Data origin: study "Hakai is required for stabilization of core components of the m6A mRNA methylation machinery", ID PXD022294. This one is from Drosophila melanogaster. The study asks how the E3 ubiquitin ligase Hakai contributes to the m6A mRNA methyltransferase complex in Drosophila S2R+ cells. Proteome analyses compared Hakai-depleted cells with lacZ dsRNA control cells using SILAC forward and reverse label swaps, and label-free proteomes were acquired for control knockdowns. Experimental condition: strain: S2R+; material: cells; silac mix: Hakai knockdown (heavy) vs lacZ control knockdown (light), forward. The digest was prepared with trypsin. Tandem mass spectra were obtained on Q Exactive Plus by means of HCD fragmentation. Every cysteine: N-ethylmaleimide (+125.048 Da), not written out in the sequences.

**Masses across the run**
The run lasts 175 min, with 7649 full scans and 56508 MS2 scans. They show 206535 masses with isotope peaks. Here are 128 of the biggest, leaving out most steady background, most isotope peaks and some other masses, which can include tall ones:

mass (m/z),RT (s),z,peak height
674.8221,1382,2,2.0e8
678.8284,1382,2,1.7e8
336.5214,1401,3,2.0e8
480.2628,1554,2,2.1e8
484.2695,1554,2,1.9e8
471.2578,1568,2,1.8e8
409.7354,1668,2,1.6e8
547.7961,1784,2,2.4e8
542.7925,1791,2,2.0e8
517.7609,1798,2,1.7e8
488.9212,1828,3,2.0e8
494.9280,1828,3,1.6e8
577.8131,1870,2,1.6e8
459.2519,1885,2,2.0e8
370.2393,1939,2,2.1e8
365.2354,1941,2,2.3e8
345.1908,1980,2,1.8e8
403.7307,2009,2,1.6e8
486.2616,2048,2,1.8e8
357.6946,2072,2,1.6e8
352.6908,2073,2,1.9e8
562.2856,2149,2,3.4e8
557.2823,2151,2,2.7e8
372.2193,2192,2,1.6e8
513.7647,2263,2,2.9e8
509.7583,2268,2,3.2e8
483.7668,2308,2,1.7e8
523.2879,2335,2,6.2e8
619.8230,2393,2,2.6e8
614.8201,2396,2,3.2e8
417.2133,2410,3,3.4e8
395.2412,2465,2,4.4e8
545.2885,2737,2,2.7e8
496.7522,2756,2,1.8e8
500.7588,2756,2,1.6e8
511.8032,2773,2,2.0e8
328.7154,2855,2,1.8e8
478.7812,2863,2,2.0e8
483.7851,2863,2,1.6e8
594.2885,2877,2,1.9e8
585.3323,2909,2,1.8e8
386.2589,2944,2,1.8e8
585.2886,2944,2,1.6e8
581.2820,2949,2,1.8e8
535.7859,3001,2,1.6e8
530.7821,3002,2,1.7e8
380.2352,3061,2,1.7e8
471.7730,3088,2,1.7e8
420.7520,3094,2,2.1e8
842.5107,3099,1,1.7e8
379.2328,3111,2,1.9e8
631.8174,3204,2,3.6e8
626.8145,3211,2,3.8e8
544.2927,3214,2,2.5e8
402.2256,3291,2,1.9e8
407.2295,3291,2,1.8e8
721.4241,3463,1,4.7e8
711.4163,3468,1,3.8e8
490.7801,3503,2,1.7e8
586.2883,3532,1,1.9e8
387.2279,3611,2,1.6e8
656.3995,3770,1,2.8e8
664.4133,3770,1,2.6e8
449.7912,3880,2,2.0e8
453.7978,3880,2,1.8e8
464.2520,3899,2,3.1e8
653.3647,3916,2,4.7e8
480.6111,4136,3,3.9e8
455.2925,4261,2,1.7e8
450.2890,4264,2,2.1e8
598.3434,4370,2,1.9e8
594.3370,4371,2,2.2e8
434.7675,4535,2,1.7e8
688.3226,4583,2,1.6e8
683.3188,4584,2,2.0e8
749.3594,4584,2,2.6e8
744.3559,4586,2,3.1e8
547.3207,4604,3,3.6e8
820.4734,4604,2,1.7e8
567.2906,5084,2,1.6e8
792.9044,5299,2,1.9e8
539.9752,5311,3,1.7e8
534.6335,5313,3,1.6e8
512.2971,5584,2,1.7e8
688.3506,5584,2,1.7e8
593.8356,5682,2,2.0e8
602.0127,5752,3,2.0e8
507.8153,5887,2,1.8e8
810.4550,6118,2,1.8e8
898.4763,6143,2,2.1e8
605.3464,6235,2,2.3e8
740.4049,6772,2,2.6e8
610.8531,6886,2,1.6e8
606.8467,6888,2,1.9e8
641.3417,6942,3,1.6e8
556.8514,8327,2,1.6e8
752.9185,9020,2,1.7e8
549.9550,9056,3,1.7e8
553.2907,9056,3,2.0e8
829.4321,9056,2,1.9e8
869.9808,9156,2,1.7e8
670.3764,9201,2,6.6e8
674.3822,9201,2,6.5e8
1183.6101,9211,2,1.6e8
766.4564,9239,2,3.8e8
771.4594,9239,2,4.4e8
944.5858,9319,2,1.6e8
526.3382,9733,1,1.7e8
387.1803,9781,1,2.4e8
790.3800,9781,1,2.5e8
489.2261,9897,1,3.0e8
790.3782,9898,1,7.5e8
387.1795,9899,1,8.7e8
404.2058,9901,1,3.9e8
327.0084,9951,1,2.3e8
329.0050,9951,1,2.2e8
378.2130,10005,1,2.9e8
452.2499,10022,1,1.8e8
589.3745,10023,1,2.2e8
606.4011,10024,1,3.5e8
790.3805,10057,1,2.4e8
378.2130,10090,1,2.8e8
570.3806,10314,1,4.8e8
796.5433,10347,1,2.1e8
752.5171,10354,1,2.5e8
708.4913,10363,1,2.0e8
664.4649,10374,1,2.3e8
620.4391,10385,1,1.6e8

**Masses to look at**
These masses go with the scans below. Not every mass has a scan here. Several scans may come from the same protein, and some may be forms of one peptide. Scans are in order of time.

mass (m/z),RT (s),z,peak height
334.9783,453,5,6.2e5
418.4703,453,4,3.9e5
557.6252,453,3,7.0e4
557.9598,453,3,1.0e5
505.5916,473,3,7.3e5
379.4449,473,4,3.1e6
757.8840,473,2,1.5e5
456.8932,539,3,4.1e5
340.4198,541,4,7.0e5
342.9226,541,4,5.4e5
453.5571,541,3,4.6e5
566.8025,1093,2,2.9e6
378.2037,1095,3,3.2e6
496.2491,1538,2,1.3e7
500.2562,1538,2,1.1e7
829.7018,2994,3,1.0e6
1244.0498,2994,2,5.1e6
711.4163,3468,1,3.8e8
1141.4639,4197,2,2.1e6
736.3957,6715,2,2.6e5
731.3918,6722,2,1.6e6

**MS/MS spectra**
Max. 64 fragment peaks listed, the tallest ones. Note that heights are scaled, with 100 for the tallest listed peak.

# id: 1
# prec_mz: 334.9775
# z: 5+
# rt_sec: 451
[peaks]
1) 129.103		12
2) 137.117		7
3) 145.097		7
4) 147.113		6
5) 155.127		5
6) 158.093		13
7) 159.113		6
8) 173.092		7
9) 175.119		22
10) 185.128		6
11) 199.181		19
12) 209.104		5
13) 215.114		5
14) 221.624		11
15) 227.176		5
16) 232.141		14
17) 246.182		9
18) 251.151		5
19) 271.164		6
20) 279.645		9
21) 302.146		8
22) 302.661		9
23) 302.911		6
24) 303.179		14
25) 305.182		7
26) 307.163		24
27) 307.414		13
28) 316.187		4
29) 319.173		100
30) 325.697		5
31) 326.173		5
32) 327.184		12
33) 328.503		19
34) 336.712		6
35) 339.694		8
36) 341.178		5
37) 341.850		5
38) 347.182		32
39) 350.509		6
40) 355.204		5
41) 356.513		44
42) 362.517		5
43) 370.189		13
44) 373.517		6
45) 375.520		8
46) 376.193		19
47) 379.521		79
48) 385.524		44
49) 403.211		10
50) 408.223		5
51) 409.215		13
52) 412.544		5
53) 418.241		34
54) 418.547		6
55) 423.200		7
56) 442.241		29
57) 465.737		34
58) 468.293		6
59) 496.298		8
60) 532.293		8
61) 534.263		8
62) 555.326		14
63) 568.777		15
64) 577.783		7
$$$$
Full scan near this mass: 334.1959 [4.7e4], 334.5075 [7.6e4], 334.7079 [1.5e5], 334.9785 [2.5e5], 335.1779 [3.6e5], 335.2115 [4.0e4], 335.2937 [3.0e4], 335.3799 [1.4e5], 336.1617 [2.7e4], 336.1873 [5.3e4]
Explained peaks:
  175.119 y1 +R
  232.141 y2 +G
  319.173 y3 +S
  418.241 y4 +V
  271.164 b4²⁺
  339.694 b5²⁺ +H
  408.223 b6²⁺ +H
  465.737 b7²⁺ +D
  534.263 b8²⁺ +H
  356.513 b8³⁺
  577.783 b9²⁺ +S
  385.524 b9³⁺
  418.547 b10³⁺ +V
  158.093 y1-NH3
  215.114 y2-NH3
  302.146 y3-NH3
  568.777 b9-H2O²⁺
Candidates, best first:
* RRVEHHDHSVVSGR - high
Protein: Putative apoptosis-inducing factor 1, mitochondrial (AIF, Q9VQ79)

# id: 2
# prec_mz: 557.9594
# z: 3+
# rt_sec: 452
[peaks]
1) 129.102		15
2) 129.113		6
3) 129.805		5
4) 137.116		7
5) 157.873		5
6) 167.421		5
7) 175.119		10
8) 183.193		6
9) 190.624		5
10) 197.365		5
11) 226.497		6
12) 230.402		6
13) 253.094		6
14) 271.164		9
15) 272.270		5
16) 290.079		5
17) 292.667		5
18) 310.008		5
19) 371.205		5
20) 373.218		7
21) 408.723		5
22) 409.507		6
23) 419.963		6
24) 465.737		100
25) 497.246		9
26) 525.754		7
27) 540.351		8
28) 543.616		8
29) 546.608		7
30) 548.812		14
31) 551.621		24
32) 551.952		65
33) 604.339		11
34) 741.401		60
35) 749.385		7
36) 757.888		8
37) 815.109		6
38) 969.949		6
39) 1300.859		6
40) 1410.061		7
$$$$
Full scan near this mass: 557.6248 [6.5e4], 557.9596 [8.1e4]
Explained peaks:
  175.119 y1 +R
  604.339 y6
  741.401 y7 +H
  371.205 y7²⁺
  497.246 y9²⁺ +HD
  757.888 y13²⁺
  271.164 b4²⁺
  465.737 b7²⁺ +HHD
  525.754 b8-NH3²⁺
  129.113 a1
  551.621 precursor-H2O³⁺
  551.952 precursor-NH3³⁺
  253.094 int. HD
Candidates, best first:
* RRVEHHDHSVVSGR at M+1 - medium
Protein: Putative apoptosis-inducing factor 1, mitochondrial (AIF, Q9VQ79), if the peptide is right

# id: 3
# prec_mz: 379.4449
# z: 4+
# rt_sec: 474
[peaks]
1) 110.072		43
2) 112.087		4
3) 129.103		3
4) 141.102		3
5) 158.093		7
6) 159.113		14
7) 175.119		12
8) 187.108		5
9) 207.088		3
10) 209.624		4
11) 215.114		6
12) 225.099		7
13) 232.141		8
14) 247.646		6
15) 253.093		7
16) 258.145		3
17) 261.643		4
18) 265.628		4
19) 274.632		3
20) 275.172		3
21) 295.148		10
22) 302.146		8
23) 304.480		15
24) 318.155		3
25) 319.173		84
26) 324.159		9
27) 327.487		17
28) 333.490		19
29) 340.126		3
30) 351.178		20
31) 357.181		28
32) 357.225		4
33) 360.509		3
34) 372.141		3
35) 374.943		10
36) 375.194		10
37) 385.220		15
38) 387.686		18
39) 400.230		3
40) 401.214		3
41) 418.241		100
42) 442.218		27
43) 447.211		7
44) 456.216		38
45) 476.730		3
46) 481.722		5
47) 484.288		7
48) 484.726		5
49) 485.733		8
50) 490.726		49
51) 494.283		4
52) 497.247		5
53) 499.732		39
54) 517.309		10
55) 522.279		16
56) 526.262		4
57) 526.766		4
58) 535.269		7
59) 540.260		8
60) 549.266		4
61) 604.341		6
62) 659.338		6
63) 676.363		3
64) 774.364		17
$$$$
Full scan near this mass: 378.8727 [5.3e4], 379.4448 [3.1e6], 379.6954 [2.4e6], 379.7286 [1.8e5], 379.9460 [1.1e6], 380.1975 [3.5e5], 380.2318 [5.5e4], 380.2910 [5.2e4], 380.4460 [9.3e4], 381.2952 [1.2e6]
Relative to scan 1, this peptide measures about 156.10 Da lighter. Recurring here: scan 1's y1, y2, y3 and y4. Moved by the same mass, divided by the ion's charge: that scan's b5²⁺ to 261.643 (b4²⁺ here), b7²⁺ to 387.686 (b6²⁺ here), b8²⁺ to 456.216 (b7²⁺ here), b8³⁺ to 304.480 (b7³⁺ here), b9²⁺ to 499.732 (b8²⁺ here).
Explained peaks:
  175.119 y1 +R
  232.141 y2 +G
  319.173 y3 +S
  418.241 y4 +V
  209.624 y4²⁺
  517.309 y5 +V
  604.341 y6 +S
  497.247 y9²⁺ +HDH
  385.220 b3 +RVE
  522.279 b4 +H
  261.643 b4²⁺
  659.338 b5 +H
  774.364 b6 +D
  387.686 b6²⁺
  456.216 b7²⁺ +H
  304.480 b7³⁺
  499.732 b8²⁺ +S
  333.490 b8³⁺
  549.266 b9²⁺ +V
  158.093 y1-NH3
  215.114 y2-NH3
  302.146 y3-NH3
  400.230 y4-H2O
  401.214 y4-NH3
  447.211 b7-H2O²⁺
  490.726 b8-H2O²⁺
  540.260 b9-H2O²⁺
  357.225 a3
  494.283 a4
  374.943 precursor-H2O⁴⁺
  159.113 int. SV-CO
  187.108 int. SV
  207.088 int. HS-H2O
  225.099 int. HS
  253.093 int. HD
  340.126 int. DHS
  110.072 imm(H)
  112.087 imm(R-NH3)
  375.194 precursor-H2O⁴⁺+i
Candidates, best first:
* RVEHHDHSVVSGR - high
Protein: Putative apoptosis-inducing factor 1, mitochondrial (AIF, Q9VQ79)

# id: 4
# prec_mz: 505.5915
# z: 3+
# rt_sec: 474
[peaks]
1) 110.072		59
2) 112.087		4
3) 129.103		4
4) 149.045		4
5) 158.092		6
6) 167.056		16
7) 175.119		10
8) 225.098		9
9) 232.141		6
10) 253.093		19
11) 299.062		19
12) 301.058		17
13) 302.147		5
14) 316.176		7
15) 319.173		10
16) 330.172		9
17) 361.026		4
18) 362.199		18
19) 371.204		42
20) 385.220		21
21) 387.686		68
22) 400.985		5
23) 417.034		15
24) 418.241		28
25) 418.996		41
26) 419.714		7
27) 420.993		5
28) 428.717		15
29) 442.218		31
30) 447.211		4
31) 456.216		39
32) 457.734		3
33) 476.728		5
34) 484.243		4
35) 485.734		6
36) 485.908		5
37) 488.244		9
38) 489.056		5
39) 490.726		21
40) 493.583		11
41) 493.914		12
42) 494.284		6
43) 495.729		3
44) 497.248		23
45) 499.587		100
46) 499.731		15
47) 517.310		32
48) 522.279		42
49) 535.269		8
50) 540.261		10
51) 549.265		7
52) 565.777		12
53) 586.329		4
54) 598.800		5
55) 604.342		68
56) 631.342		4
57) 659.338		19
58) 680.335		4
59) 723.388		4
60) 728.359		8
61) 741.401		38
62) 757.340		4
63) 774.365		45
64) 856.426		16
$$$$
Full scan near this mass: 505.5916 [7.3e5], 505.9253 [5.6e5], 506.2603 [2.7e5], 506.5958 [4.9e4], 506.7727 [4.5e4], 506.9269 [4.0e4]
Same neutral mass as scan 3, at another charge and at about the same time. The peaks in common include that scan's b9²⁺, y1, y2, y3, y4, y5, y6 and y9²⁺.
Explained peaks:
  175.119 y1 +R
  232.141 y2 +G
  319.173 y3 +S
  418.241 y4 +V
  517.310 y5 +V
  604.342 y6 +S
  741.401 y7 +H
  371.204 y7²⁺
  856.426 y8 +D
  428.717 y8²⁺
  497.248 y9²⁺ +H
  565.777 y10²⁺ +H
  385.220 b3 +RVE
  522.279 b4 +H
  659.338 b5 +H
  330.172 b5²⁺
  774.365 b6 +D
  387.686 b6²⁺
  456.216 b7²⁺ +H
  499.731 b8²⁺ +S
  549.265 b9²⁺ +V
  598.800 b10²⁺ +V
  158.092 y1-NH3
  302.147 y3-NH3
  586.329 y6-H2O
  723.388 y7-H2O
  362.199 y7-H2O²⁺
  419.714 y8-H2O²⁺
  488.244 y9-H2O²⁺
  757.340 b6-NH3
  447.211 b7-H2O²⁺
  490.726 b8-H2O²⁺
  540.261 b9-H2O²⁺
  494.284 a4
  631.342 a5
  499.587 precursor-H2O³⁺
  225.098 int. HS
  253.093 int. HD
  110.072 imm(H)
  112.087 imm(R-NH3)
Candidates, best first:
* RVEHHDHSVVSGR - high
Protein: Putative apoptosis-inducing factor 1, mitochondrial (AIF, Q9VQ79)

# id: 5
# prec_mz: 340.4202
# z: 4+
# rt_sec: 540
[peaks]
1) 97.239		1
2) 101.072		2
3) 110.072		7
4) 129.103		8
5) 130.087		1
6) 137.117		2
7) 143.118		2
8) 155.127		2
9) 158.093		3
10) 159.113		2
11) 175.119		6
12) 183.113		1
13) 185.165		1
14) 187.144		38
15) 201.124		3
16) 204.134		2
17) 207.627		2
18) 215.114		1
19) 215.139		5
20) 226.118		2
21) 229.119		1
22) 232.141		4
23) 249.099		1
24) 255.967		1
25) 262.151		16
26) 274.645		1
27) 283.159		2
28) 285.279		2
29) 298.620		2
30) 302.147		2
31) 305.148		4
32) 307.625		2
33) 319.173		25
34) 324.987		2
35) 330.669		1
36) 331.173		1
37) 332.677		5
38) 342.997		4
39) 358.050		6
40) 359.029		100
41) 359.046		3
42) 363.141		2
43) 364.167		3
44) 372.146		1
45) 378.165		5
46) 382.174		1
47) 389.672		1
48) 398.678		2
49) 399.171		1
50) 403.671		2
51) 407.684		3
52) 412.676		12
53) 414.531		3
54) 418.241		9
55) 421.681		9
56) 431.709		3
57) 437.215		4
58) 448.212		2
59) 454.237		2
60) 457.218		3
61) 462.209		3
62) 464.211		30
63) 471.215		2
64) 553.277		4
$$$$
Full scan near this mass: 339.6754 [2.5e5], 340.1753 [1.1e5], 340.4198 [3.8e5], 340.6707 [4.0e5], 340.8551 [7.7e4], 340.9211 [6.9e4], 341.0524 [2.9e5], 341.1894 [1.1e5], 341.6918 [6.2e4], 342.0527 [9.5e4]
Relative to scan 3, the neutral mass is about 156.10 Da lighter. Shared peaks include scan 3's y1, y2, y3 and y4. Shifted by that mass, divided by the ion's charge: scan 3's b3 to 229.119 (b2 here), b7²⁺ to 378.165 (b6²⁺ here), b8²⁺ to 421.681 (b7²⁺ here), b9²⁺ to 471.215 (b8²⁺ here).
Explained peaks:
  175.119 y1 +R
  232.141 y2 +G
  319.173 y3 +S
  418.241 y4 +V
  229.119 b2 +VE
  378.165 b6²⁺
  421.681 b7²⁺ +S
  471.215 b8²⁺ +V
  158.093 y1-NH3
  215.114 y2-NH3
  302.147 y3-NH3
  412.676 b7-H2O²⁺
  462.209 b8-H2O²⁺
  201.124 a2
  110.072 imm(H)
Candidates, best first:
* VEHHDHSVVSGR - high
Protein: Putative apoptosis-inducing factor 1, mitochondrial (AIF, Q9VQ79)

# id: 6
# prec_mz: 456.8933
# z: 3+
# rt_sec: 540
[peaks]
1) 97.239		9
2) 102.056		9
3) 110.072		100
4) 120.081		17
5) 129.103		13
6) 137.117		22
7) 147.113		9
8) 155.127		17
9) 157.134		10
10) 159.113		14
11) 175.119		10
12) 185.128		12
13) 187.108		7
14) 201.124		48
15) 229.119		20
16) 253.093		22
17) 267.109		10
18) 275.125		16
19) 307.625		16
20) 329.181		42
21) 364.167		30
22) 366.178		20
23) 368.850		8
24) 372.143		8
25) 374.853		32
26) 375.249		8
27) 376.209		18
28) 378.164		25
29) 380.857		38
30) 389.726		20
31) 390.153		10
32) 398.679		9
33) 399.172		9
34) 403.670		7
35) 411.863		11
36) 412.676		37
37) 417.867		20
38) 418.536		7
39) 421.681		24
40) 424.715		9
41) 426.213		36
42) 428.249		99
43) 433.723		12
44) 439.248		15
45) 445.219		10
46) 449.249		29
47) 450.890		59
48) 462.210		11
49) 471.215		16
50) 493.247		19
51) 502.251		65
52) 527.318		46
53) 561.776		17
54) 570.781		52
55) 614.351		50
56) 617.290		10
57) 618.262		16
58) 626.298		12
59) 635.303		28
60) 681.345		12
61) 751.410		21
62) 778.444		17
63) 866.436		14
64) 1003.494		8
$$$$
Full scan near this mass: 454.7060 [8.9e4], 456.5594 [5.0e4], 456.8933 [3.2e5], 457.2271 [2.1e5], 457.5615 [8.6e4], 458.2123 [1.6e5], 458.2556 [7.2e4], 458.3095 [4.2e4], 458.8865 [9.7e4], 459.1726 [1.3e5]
Relative to scan 5, the neutral mass is about 10.01 Da heavier. Shared peaks include scan 5's b2, b6²⁺, b7²⁺ and b8²⁺. Moved by the same mass: scan 5's y1 to 185.128, y3 to 329.181, y4 to 428.249.
Explained peaks:
  185.128 y1 +R[+10.0083]
  329.181 y3 +SG
  428.249 y4 +V
  527.318 y5 +V
  614.351 y6 +S
  751.410 y7 +H
  376.209 y7²⁺
  866.436 y8 +D
  433.723 y8²⁺
  1003.494 y9 +H
  502.251 y9²⁺
  570.781 y10²⁺ +H
  380.857 y10³⁺
  635.303 y11²⁺ +E
  229.119 b2 +VE
  366.178 b3 +H
  618.262 b5 +HD
  378.164 b6²⁺ +H
  421.681 b7²⁺ +S
  471.215 b8²⁺ +V
  424.715 y8-H2O²⁺
  493.247 y9-H2O²⁺
  561.776 y10-H2O²⁺
  626.298 y11-H2O²⁺
  412.676 b7-H2O²⁺
  462.210 b8-H2O²⁺
  201.124 a2
  450.890 precursor-H2O³⁺
  159.113 int. SV-CO
  187.108 int. SV
  253.093 int. HD
  267.109 int. EH
  275.125 int. HH
  390.153 int. HHD
  102.056 imm(E)
  110.072 imm(H)
Candidates, best first:
* VEHHDHSVVSGR[+10.0083] - high
Protein: Putative apoptosis-inducing factor 1, mitochondrial (AIF, Q9VQ79)

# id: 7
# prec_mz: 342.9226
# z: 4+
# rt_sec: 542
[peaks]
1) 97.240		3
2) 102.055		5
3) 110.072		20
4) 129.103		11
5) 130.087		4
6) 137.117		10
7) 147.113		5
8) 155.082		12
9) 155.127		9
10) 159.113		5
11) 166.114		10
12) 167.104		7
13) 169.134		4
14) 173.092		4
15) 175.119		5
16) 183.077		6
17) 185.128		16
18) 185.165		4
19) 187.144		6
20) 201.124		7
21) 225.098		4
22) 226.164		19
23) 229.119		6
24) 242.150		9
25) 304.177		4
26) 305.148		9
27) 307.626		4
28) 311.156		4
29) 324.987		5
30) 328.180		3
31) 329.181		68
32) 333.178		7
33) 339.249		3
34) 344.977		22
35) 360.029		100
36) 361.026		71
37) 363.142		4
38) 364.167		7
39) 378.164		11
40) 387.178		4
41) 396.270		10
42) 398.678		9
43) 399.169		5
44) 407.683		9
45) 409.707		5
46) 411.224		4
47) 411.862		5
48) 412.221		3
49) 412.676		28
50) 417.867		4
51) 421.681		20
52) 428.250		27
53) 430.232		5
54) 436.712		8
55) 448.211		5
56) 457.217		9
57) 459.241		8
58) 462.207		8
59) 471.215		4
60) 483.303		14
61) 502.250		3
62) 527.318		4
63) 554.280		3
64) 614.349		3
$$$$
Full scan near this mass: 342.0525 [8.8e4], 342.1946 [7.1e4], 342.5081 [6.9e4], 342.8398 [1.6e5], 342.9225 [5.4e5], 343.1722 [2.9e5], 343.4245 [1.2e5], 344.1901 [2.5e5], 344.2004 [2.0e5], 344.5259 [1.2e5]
The same neutral mass as scan 6, at another charge and at about the same time. Recurring here: scan 6's b7²⁺, b8²⁺, y1, y3, y4, y5, y6 and y9²⁺.
Explained peaks:
  185.128 y1 +R[+10.0083]
  242.150 y2 +G
  329.181 y3 +S
  428.250 y4 +V
  527.318 y5 +V
  614.349 y6 +S
  502.250 y9²⁺ +HDH
  229.119 b2 +VE
  378.164 b6²⁺
  421.681 b7²⁺ +S
  471.215 b8²⁺ +V
  411.224 y4-NH3
  412.676 b7-H2O²⁺
  462.207 b8-H2O²⁺
  201.124 a2
  102.055 imm(E)
  110.072 imm(H)
Candidates, best first:
* VEHHDHSVVSGR[+10.0083] - high
Protein: Putative apoptosis-inducing factor 1, mitochondrial (AIF, Q9VQ79)

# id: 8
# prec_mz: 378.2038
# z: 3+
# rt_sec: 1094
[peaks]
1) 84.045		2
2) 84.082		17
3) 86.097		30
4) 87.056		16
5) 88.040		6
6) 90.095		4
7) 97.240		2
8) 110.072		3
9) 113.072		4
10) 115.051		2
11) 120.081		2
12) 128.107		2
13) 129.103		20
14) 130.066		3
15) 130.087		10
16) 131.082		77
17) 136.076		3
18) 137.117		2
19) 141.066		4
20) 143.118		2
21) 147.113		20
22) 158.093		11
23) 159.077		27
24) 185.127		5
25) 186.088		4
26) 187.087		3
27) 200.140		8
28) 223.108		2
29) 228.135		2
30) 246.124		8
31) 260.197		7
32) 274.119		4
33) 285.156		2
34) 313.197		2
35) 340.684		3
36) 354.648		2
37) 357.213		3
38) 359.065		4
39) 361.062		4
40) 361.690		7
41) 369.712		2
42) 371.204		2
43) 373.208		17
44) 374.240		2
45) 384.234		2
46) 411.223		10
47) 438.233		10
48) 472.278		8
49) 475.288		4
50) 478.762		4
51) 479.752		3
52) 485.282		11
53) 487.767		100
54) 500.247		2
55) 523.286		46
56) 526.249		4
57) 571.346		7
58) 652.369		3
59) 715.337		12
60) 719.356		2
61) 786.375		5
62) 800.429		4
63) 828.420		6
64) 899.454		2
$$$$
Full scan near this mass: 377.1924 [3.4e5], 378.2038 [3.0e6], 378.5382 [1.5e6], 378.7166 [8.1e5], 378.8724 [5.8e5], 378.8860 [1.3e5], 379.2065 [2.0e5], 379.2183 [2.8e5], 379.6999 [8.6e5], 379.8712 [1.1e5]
Explained peaks:
  147.113 y1 +K
  260.197 y2 +L
  374.240 y3 +N
  475.288 y4 +T
  719.356 y6 +DE
  438.233 y7²⁺ +R
  487.767 y8²⁺ +V
  523.286 y9²⁺ +A
  159.077 b2 +SA
  129.103 y1-H2O
  130.087 y1-NH3
  357.213 y3-NH3
  478.762 y8-H2O²⁺
  141.066 b2-H2O
  131.082 a2
  200.140 int. NL-CO
  228.135 int. NL
  371.204 int. VRD
  500.247 int. VRDE
  84.045 imm(E-H2O)
  84.082 imm(K-NH3)
  86.097 imm(L/I)
  87.056 imm(N)
  88.040 imm(D)
Candidates, best first:
* SAVRDETNLK - high
Protein: Putative apoptosis-inducing factor 1, mitochondrial (AIF, Q9VQ79)

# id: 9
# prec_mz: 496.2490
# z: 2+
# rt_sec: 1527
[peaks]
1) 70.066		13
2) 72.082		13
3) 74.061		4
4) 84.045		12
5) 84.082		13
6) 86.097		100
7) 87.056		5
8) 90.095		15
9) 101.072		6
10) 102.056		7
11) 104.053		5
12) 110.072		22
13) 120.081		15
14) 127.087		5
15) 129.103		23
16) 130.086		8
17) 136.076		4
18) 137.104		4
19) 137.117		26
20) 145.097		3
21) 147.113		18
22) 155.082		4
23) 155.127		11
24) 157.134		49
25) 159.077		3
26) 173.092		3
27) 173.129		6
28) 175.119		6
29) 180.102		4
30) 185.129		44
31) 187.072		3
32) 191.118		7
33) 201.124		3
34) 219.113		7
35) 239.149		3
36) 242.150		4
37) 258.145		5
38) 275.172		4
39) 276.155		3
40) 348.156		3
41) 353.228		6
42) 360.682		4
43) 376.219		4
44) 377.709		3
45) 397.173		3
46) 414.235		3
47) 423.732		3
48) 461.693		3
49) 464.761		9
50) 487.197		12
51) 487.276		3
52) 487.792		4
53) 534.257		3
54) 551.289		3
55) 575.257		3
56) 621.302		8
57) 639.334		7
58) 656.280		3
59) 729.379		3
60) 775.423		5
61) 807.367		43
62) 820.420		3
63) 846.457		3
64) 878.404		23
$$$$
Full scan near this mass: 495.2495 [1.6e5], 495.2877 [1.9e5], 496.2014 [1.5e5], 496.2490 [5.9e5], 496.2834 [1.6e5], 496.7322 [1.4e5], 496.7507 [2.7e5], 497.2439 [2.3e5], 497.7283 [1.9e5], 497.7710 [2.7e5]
Explained peaks:
  147.113 y1 +K
  275.172 y3 +GA
  376.219 y4 +T
  621.302 y6 +NM
  807.367 y8 +GE
  878.404 y9 +A
  185.129 b2 +LA
  242.150 b3 +G
  129.103 y1-H2O
  130.086 y1-NH3
  201.124 y2-NH3
  258.145 y3-NH3
  157.134 a2
  159.077 int. TG
  187.072 int. GE
  74.061 imm(T)
  84.045 imm(E-H2O)
  84.082 imm(K-NH3)
  86.097 imm(L/I)
  87.056 imm(N)
  102.056 imm(E)
  104.053 imm(M)
Candidates, best first:
* LAGENMTGAK - high
Protein: Putative apoptosis-inducing factor 1, mitochondrial (AIF, Q9VQ79)

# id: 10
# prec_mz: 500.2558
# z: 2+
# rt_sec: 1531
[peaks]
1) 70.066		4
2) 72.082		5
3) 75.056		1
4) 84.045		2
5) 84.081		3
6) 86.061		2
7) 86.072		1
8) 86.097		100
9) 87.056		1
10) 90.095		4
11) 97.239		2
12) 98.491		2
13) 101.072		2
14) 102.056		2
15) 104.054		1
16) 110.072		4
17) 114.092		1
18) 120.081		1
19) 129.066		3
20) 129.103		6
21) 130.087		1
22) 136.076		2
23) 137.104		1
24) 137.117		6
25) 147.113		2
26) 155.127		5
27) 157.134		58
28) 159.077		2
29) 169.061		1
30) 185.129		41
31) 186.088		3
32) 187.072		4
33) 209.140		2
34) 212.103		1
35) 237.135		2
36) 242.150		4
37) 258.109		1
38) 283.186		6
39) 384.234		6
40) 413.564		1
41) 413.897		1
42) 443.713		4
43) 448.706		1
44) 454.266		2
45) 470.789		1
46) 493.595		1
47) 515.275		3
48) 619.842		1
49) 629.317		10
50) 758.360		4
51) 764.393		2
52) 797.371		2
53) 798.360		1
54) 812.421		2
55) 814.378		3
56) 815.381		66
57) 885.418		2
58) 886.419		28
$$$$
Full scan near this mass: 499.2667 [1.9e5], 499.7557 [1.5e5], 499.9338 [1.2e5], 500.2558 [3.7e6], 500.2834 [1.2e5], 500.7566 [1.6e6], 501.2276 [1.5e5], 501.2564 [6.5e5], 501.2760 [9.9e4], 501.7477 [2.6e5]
Relative to scan 9, the neutral mass is about 8.01 Da heavier. Recurring here: scan 9's b2 and b3. Moved by the same mass: that scan's y1 to 155.127, y3 to 283.186, y4 to 384.234, y6 to 629.317, y8 to 815.381.
Explained peaks:
  155.127 y1 +K[+8.0142]
  283.186 y3 +GA
  384.234 y4 +T
  515.275 y5 +M
  629.317 y6 +N
  758.360 y7 +E
  815.381 y8 +G
  886.419 y9 +A
  443.713 y9²⁺
  185.129 b2 +LA
  242.150 b3 +G
  137.117 y1-H2O
  209.140 y2-NH3
  797.371 y8-H2O
  798.360 y8-NH3
  157.134 a2
  101.072 int. AG-CO
  129.066 int. AG
  159.077 int. TG
  169.061 int. GE-H2O
  187.072 int. GE
  258.109 int. AGE
  84.045 imm(E-H2O)
  86.097 imm(L/I)
  87.056 imm(N)
  102.056 imm(E)
  104.054 imm(M)
Candidates, best first:
* LAGENMTGAK[+8.0142] - high
Protein: Putative apoptosis-inducing factor 1, mitochondrial (AIF, Q9VQ79)

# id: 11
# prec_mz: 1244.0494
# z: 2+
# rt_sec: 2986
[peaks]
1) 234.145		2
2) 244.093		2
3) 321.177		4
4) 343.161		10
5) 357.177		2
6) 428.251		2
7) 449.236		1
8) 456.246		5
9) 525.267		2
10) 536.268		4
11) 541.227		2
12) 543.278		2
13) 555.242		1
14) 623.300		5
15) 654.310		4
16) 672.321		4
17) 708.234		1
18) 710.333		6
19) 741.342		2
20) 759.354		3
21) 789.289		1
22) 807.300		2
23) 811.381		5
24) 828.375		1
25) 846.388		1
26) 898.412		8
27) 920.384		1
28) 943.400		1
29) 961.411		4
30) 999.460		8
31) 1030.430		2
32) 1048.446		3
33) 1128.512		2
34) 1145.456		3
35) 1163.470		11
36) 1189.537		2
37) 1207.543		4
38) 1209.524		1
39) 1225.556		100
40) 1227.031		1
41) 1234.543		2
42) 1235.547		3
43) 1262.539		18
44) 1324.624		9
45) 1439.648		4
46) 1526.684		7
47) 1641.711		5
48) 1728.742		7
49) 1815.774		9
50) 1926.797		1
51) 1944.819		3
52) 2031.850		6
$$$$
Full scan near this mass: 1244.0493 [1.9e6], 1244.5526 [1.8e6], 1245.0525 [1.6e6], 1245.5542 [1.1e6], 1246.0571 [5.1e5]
Explained peaks:
  234.145 y2 +SK
  321.177 y3 +S
  449.236 y4 +Q
  536.268 y5 +S
  623.300 y6 +S
  710.333 y7 +S
  811.381 y8 +T
  898.412 y9 +S
  999.460 y10 +T
  1128.512 y11 +E
  1225.556 y12 +P
  1324.624 y13 +V
  1439.648 y14 +D
  1526.684 y15 +S
  1641.711 y16 +D
  1728.742 y17 +S
  1815.774 y18 +S
  1944.819 y19 +E
  2031.850 y20 +S
  343.161 b3 +VDQ
  456.246 b4 +L
  543.278 b5 +S
  672.321 b6 +E
  759.354 b7 +S
  846.388 b8 +S
  961.411 b9 +D
  1048.446 b10 +S
  1163.470 b11 +D
  1262.539 b12 +V
  1207.543 y12-H2O
  1926.797 y19-H2O
  525.267 b5-H2O
  654.310 b6-H2O
  741.342 b7-H2O
  828.375 b8-H2O
  943.400 b9-H2O
  1030.430 b10-H2O
  1145.456 b11-H2O
  428.251 a4
  1234.543 a12
  244.093 int. DQ
  357.177 int. DQL
  1235.547 a12+i
Candidates, best first:
* VDQLSESSDSDVPETSTSSSQSSK - high
Protein: Putative apoptosis-inducing factor 1, mitochondrial (AIF, Q9VQ79)

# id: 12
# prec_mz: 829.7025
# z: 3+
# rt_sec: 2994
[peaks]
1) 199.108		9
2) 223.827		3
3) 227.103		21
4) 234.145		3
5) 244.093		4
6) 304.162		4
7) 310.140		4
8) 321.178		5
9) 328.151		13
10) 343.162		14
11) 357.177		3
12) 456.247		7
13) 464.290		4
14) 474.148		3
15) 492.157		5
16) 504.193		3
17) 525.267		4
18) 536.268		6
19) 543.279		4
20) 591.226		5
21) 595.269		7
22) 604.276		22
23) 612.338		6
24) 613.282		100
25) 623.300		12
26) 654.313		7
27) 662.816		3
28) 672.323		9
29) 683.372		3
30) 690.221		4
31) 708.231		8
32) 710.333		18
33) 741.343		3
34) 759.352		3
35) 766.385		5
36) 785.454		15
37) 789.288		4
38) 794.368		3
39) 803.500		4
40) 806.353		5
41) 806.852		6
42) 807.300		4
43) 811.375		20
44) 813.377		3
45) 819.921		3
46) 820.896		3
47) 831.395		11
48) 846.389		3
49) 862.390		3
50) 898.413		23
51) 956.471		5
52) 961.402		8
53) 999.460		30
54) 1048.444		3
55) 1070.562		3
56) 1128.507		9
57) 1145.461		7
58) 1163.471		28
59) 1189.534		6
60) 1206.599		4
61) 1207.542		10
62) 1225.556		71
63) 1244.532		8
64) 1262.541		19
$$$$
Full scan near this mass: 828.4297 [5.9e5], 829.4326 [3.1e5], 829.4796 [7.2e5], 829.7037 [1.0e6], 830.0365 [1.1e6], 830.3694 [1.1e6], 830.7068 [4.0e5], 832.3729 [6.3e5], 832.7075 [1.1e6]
Same neutral mass as scan 11, in a different charge state and at about the same time. Shared peaks include scan 11's y5, y6, y7, y8, y9, y10, y11 and y12.
Explained peaks:
  234.145 y2 +SK
  321.178 y3 +S
  536.268 y5 +SQ
  623.300 y6 +S
  710.333 y7 +S
  811.375 y8 +T
  898.413 y9 +S
  999.460 y10 +T
  1128.507 y11 +E
  1225.556 y12 +P
  613.282 y12²⁺
  662.816 y13²⁺ +V
  343.162 b3 +VDQ
  456.247 b4 +L
  543.279 b5 +S
  672.323 b6 +E
  759.352 b7 +S
  846.389 b8 +S
  1048.444 b10 +DS
  1163.471 b11 +D
  1262.541 b12 +V
  1207.542 y12-H2O
  604.276 y12-H2O²⁺
  525.267 b5-H2O
  654.313 b6-H2O
  741.343 b7-H2O
  1145.461 b11-H2O
  1244.532 b12-H2O
  199.108 int. PE-CO
  227.103 int. PE
  244.093 int. DQ
  310.140 int. PET-H2O
  328.151 int. PET
  357.177 int. DQL
Candidates, best first:
* VDQLSESSDSDVPETSTSSSQSSK - high
Protein: Putative apoptosis-inducing factor 1, mitochondrial (AIF, Q9VQ79)

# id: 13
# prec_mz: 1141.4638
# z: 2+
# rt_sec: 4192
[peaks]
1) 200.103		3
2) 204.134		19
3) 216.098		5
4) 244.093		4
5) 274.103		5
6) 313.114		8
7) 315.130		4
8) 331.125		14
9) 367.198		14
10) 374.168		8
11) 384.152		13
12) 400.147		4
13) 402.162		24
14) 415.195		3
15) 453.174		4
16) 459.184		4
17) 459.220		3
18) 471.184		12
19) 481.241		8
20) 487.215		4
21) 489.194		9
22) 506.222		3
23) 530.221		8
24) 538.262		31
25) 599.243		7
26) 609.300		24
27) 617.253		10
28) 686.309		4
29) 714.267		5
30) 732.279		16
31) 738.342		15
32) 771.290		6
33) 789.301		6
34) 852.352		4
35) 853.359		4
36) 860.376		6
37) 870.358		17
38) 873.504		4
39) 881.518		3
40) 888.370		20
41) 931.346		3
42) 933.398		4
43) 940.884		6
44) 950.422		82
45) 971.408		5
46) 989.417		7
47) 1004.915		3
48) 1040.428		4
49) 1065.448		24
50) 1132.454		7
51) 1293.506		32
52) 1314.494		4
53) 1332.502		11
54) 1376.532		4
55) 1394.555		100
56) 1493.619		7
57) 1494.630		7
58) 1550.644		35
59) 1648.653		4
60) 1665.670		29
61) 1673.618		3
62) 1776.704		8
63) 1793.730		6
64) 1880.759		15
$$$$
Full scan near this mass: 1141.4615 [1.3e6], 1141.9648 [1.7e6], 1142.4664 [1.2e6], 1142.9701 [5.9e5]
Explained peaks:
  204.134 y2 +GK
  367.198 y3 +Y
  481.241 y4 +N
  538.262 y5 +G
  609.300 y6 +A
  738.342 y7 +E
  950.422 y9 +PD
  1065.448 y10 +D
  1293.506 y11 +C
  1394.555 y12 +T
  1493.619 y13 +V
  1550.644 y14 +G
  1665.670 y15 +D
  1793.730 y16 +Q
  1880.759 y17 +S
  940.884 y17²⁺
  1004.915 y19²⁺ +GA
  1040.428 y20²⁺ +A
  274.103 b3 +SDA
  331.125 b4 +G
  402.162 b5 +A
  489.194 b6 +S
  617.253 b7 +Q
  732.279 b8 +D
  789.301 b9 +G
  888.370 b10 +V
  989.417 b11 +T
  1332.502 b13 +CD
  1673.618 b16 +PDE
  933.398 y9-NH3
  1376.532 y12-H2O
  1648.653 y15-NH3
  1776.704 y16-NH3
  313.114 b4-H2O
  384.152 b5-H2O
  471.184 b6-H2O
  599.243 b7-H2O
  714.267 b8-H2O
  771.290 b9-H2O
  870.358 b10-H2O
  971.408 b11-H2O
  1314.494 b13-H2O
  374.168 a5
  860.376 a10
  1132.454 precursor-H2O²⁺
  200.103 int. AGA
  216.098 int. SQ
  244.093 int. QD
  315.130 int. DAGA
  1494.630 y13+i
Candidates, best first:
* SDAGASQDGVTCDPDEAGNYGK - high
Protein: Putative apoptosis-inducing factor 1, mitochondrial (AIF, Q9VQ79)

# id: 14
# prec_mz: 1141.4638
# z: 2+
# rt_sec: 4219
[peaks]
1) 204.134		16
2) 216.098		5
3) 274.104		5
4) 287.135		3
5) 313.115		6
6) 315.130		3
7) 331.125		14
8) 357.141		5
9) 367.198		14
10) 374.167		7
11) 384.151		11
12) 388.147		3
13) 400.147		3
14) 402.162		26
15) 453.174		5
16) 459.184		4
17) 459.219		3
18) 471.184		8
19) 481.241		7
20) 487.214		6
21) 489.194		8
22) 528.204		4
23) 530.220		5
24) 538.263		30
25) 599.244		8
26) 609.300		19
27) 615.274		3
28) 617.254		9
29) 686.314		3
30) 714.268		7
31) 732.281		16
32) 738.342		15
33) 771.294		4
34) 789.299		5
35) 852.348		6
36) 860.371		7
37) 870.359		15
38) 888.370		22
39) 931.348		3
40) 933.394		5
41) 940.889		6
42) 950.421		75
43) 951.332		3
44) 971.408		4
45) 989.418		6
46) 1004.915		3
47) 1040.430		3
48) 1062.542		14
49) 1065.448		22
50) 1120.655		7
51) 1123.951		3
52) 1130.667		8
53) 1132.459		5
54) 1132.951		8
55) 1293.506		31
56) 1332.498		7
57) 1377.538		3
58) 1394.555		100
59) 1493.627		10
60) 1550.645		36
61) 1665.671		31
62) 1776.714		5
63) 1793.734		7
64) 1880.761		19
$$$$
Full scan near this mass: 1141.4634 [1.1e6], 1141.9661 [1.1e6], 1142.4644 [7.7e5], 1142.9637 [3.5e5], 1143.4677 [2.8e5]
Same precursor as scan 13 and at about the same time. The peaks in common include scan 13's y13, y14, y15, y16, y17, y17²⁺, y19²⁺ and y20²⁺.
Explained peaks:
  204.134 y2 +GK
  367.198 y3 +Y
  481.241 y4 +N
  538.263 y5 +G
  609.300 y6 +A
  738.342 y7 +E
  950.421 y9 +PD
  1065.448 y10 +D
  1293.506 y11 +C
  1394.555 y12 +T
  1493.627 y13 +V
  1550.645 y14 +G
  1665.671 y15 +D
  1793.734 y16 +Q
  1880.761 y17 +S
  940.889 y17²⁺
  1004.915 y19²⁺ +GA
  1040.430 y20²⁺ +A
  274.104 b3 +SDA
  331.125 b4 +G
  402.162 b5 +A
  489.194 b6 +S
  617.254 b7 +Q
  732.281 b8 +D
  789.299 b9 +G
  888.370 b10 +V
  989.418 b11 +T
  1332.498 b13 +CD
  933.394 y9-NH3
  1377.538 y12-NH3
  1776.714 y16-NH3
  313.115 b4-H2O
  384.151 b5-H2O
  471.184 b6-H2O
  599.244 b7-H2O
  714.268 b8-H2O
  771.294 b9-H2O
  870.359 b10-H2O
  971.408 b11-H2O
  374.167 a5
  860.371 a10
  1132.459 precursor-H2O²⁺
  1132.951 precursor-NH3²⁺
  216.098 int. SQ
  287.135 int. ASQ
  315.130 int. DAGA
  388.147 int. SQDG
Candidates, best first:
* SDAGASQDGVTCDPDEAGNYGK - high
Protein: Putative apoptosis-inducing factor 1, mitochondrial (AIF, Q9VQ79)

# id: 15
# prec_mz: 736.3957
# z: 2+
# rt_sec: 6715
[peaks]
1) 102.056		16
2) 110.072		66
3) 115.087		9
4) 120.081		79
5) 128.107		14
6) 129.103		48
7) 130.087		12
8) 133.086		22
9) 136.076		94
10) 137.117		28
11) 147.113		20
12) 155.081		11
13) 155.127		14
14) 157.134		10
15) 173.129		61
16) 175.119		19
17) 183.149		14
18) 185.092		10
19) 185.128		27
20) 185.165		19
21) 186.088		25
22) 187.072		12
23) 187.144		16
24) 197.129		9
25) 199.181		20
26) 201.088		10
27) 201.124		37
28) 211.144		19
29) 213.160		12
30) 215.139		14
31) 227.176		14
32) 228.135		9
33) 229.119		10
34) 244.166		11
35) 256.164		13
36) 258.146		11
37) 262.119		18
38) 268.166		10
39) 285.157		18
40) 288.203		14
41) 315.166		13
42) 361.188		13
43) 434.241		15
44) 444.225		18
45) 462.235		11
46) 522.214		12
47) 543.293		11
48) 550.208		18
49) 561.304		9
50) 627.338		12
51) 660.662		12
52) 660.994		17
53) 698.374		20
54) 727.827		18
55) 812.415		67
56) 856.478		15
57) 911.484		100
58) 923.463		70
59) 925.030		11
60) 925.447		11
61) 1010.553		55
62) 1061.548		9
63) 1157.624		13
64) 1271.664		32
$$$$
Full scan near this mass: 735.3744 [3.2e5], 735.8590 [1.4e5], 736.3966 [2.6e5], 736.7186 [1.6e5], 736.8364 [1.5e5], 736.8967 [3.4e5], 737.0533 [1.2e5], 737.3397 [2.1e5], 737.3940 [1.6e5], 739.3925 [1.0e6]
Explained peaks:
  185.128 y1 +R[+10.0083]
  256.164 y2 +A
  627.338 y5 +ELE
  698.374 y6 +A
  812.415 y7 +N
  911.484 y8 +V
  1010.553 y9 +V
  1157.624 y10 +F
  1271.664 y12 +GG
  201.124 b2 +SL
  258.146 b3 +G
  315.166 b4 +G
  462.235 b5 +F
  561.304 b6 +V
  444.225 b5-H2O
  543.293 b6-H2O
  173.129 a2
  434.241 a5
  228.135 int. LGG
  262.119 int. GGF
  285.157 int. VNA
  361.188 int. GGFV
  102.056 imm(E)
  120.081 imm(F)
Candidates, best first:
* SLGGFVVNAELEAR[+10.0083] - high
Protein: Putative apoptosis-inducing factor 1, mitochondrial (AIF, Q9VQ79)

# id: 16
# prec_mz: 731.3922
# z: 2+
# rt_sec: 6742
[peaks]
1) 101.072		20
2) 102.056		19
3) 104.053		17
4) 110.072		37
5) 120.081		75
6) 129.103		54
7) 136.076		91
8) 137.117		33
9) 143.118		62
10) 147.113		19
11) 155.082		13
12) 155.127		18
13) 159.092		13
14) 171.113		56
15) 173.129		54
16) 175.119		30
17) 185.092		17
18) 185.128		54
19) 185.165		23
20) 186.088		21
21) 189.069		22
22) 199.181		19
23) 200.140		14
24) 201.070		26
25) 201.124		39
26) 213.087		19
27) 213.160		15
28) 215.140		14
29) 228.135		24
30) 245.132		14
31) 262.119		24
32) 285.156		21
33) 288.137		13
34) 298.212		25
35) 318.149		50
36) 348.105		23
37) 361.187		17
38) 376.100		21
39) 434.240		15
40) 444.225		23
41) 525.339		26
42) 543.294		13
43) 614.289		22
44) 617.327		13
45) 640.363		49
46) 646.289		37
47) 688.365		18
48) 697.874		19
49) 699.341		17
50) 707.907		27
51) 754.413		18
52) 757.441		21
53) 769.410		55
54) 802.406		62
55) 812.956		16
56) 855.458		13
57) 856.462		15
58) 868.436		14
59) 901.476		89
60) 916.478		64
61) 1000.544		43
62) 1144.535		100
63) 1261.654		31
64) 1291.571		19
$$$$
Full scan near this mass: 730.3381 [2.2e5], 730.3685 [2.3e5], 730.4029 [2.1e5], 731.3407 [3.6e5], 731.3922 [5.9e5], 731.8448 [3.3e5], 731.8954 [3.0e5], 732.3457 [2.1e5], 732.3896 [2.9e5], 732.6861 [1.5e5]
Compared with scan 15, this peptide measures about 10.01 Da lighter. Shared peaks include that scan's b2. Shifted by that mass: that scan's y1 to 175.119, y5 to 617.327, y6 to 688.365, y7 to 802.406, y8 to 901.476.
Explained peaks:
  175.119 y1 +R
  617.327 y5
  688.365 y6 +A
  802.406 y7 +N
  901.476 y8 +V
  1000.544 y9 +V
  1261.654 y12 +GGF
  201.124 b2 +SL
  444.225 b5-H2O
  543.294 b6-H2O
  173.129 a2
  228.135 int. LGG
  262.119 int. GGF
  285.156 int. VNA
  361.187 int. GGFV
  102.056 imm(E)
  120.081 imm(F)
Candidates, best first:
* SLGGFVVNAELEAR - high
Protein: Putative apoptosis-inducing factor 1, mitochondrial (AIF, Q9VQ79)

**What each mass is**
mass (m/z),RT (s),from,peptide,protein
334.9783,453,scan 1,RRVEHHDHSVVSGR,AIF
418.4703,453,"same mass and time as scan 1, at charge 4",RRVEHHDHSVVSGR,AIF
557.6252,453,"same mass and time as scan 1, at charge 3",RRVEHHDHSVVSGR,AIF
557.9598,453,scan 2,RRVEHHDHSVVSGR at M+1 (uncertain),"AIF, if the peptide is right"
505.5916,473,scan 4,RVEHHDHSVVSGR,AIF
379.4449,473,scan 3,RVEHHDHSVVSGR,AIF
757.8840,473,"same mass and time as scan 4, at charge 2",RVEHHDHSVVSGR,AIF
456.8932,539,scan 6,VEHHDHSVVSGR[+10.0083],AIF
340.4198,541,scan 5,VEHHDHSVVSGR,AIF
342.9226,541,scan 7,VEHHDHSVVSGR[+10.0083],AIF
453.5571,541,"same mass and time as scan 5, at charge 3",VEHHDHSVVSGR,AIF
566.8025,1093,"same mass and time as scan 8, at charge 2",SAVRDETNLK,AIF
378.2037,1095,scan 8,SAVRDETNLK,AIF
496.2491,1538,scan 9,LAGENMTGAK,AIF
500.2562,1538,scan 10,LAGENMTGAK[+8.0142],AIF
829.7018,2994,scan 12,VDQLSESSDSDVPETSTSSSQSSK,AIF
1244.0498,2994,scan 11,VDQLSESSDSDVPETSTSSSQSSK,AIF
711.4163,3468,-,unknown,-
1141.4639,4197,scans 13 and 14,SDAGASQDGVTCDPDEAGNYGK,AIF
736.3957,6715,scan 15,SLGGFVVNAELEAR[+10.0083],AIF
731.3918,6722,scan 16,SLGGFVVNAELEAR,AIF

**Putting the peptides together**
- Scans 1, 3, 4, 5, 6, 7, 8, 9, 10, 11, 12, 13, 14, 15 and 16: 8 peptides of Putative apoptosis-inducing factor 1, mitochondrial (AIF, Q9VQ79). These scans cover residues 497-506, 543-556, 576-599 and 644-689 of its 739 residues. Scan 2 may belong here too.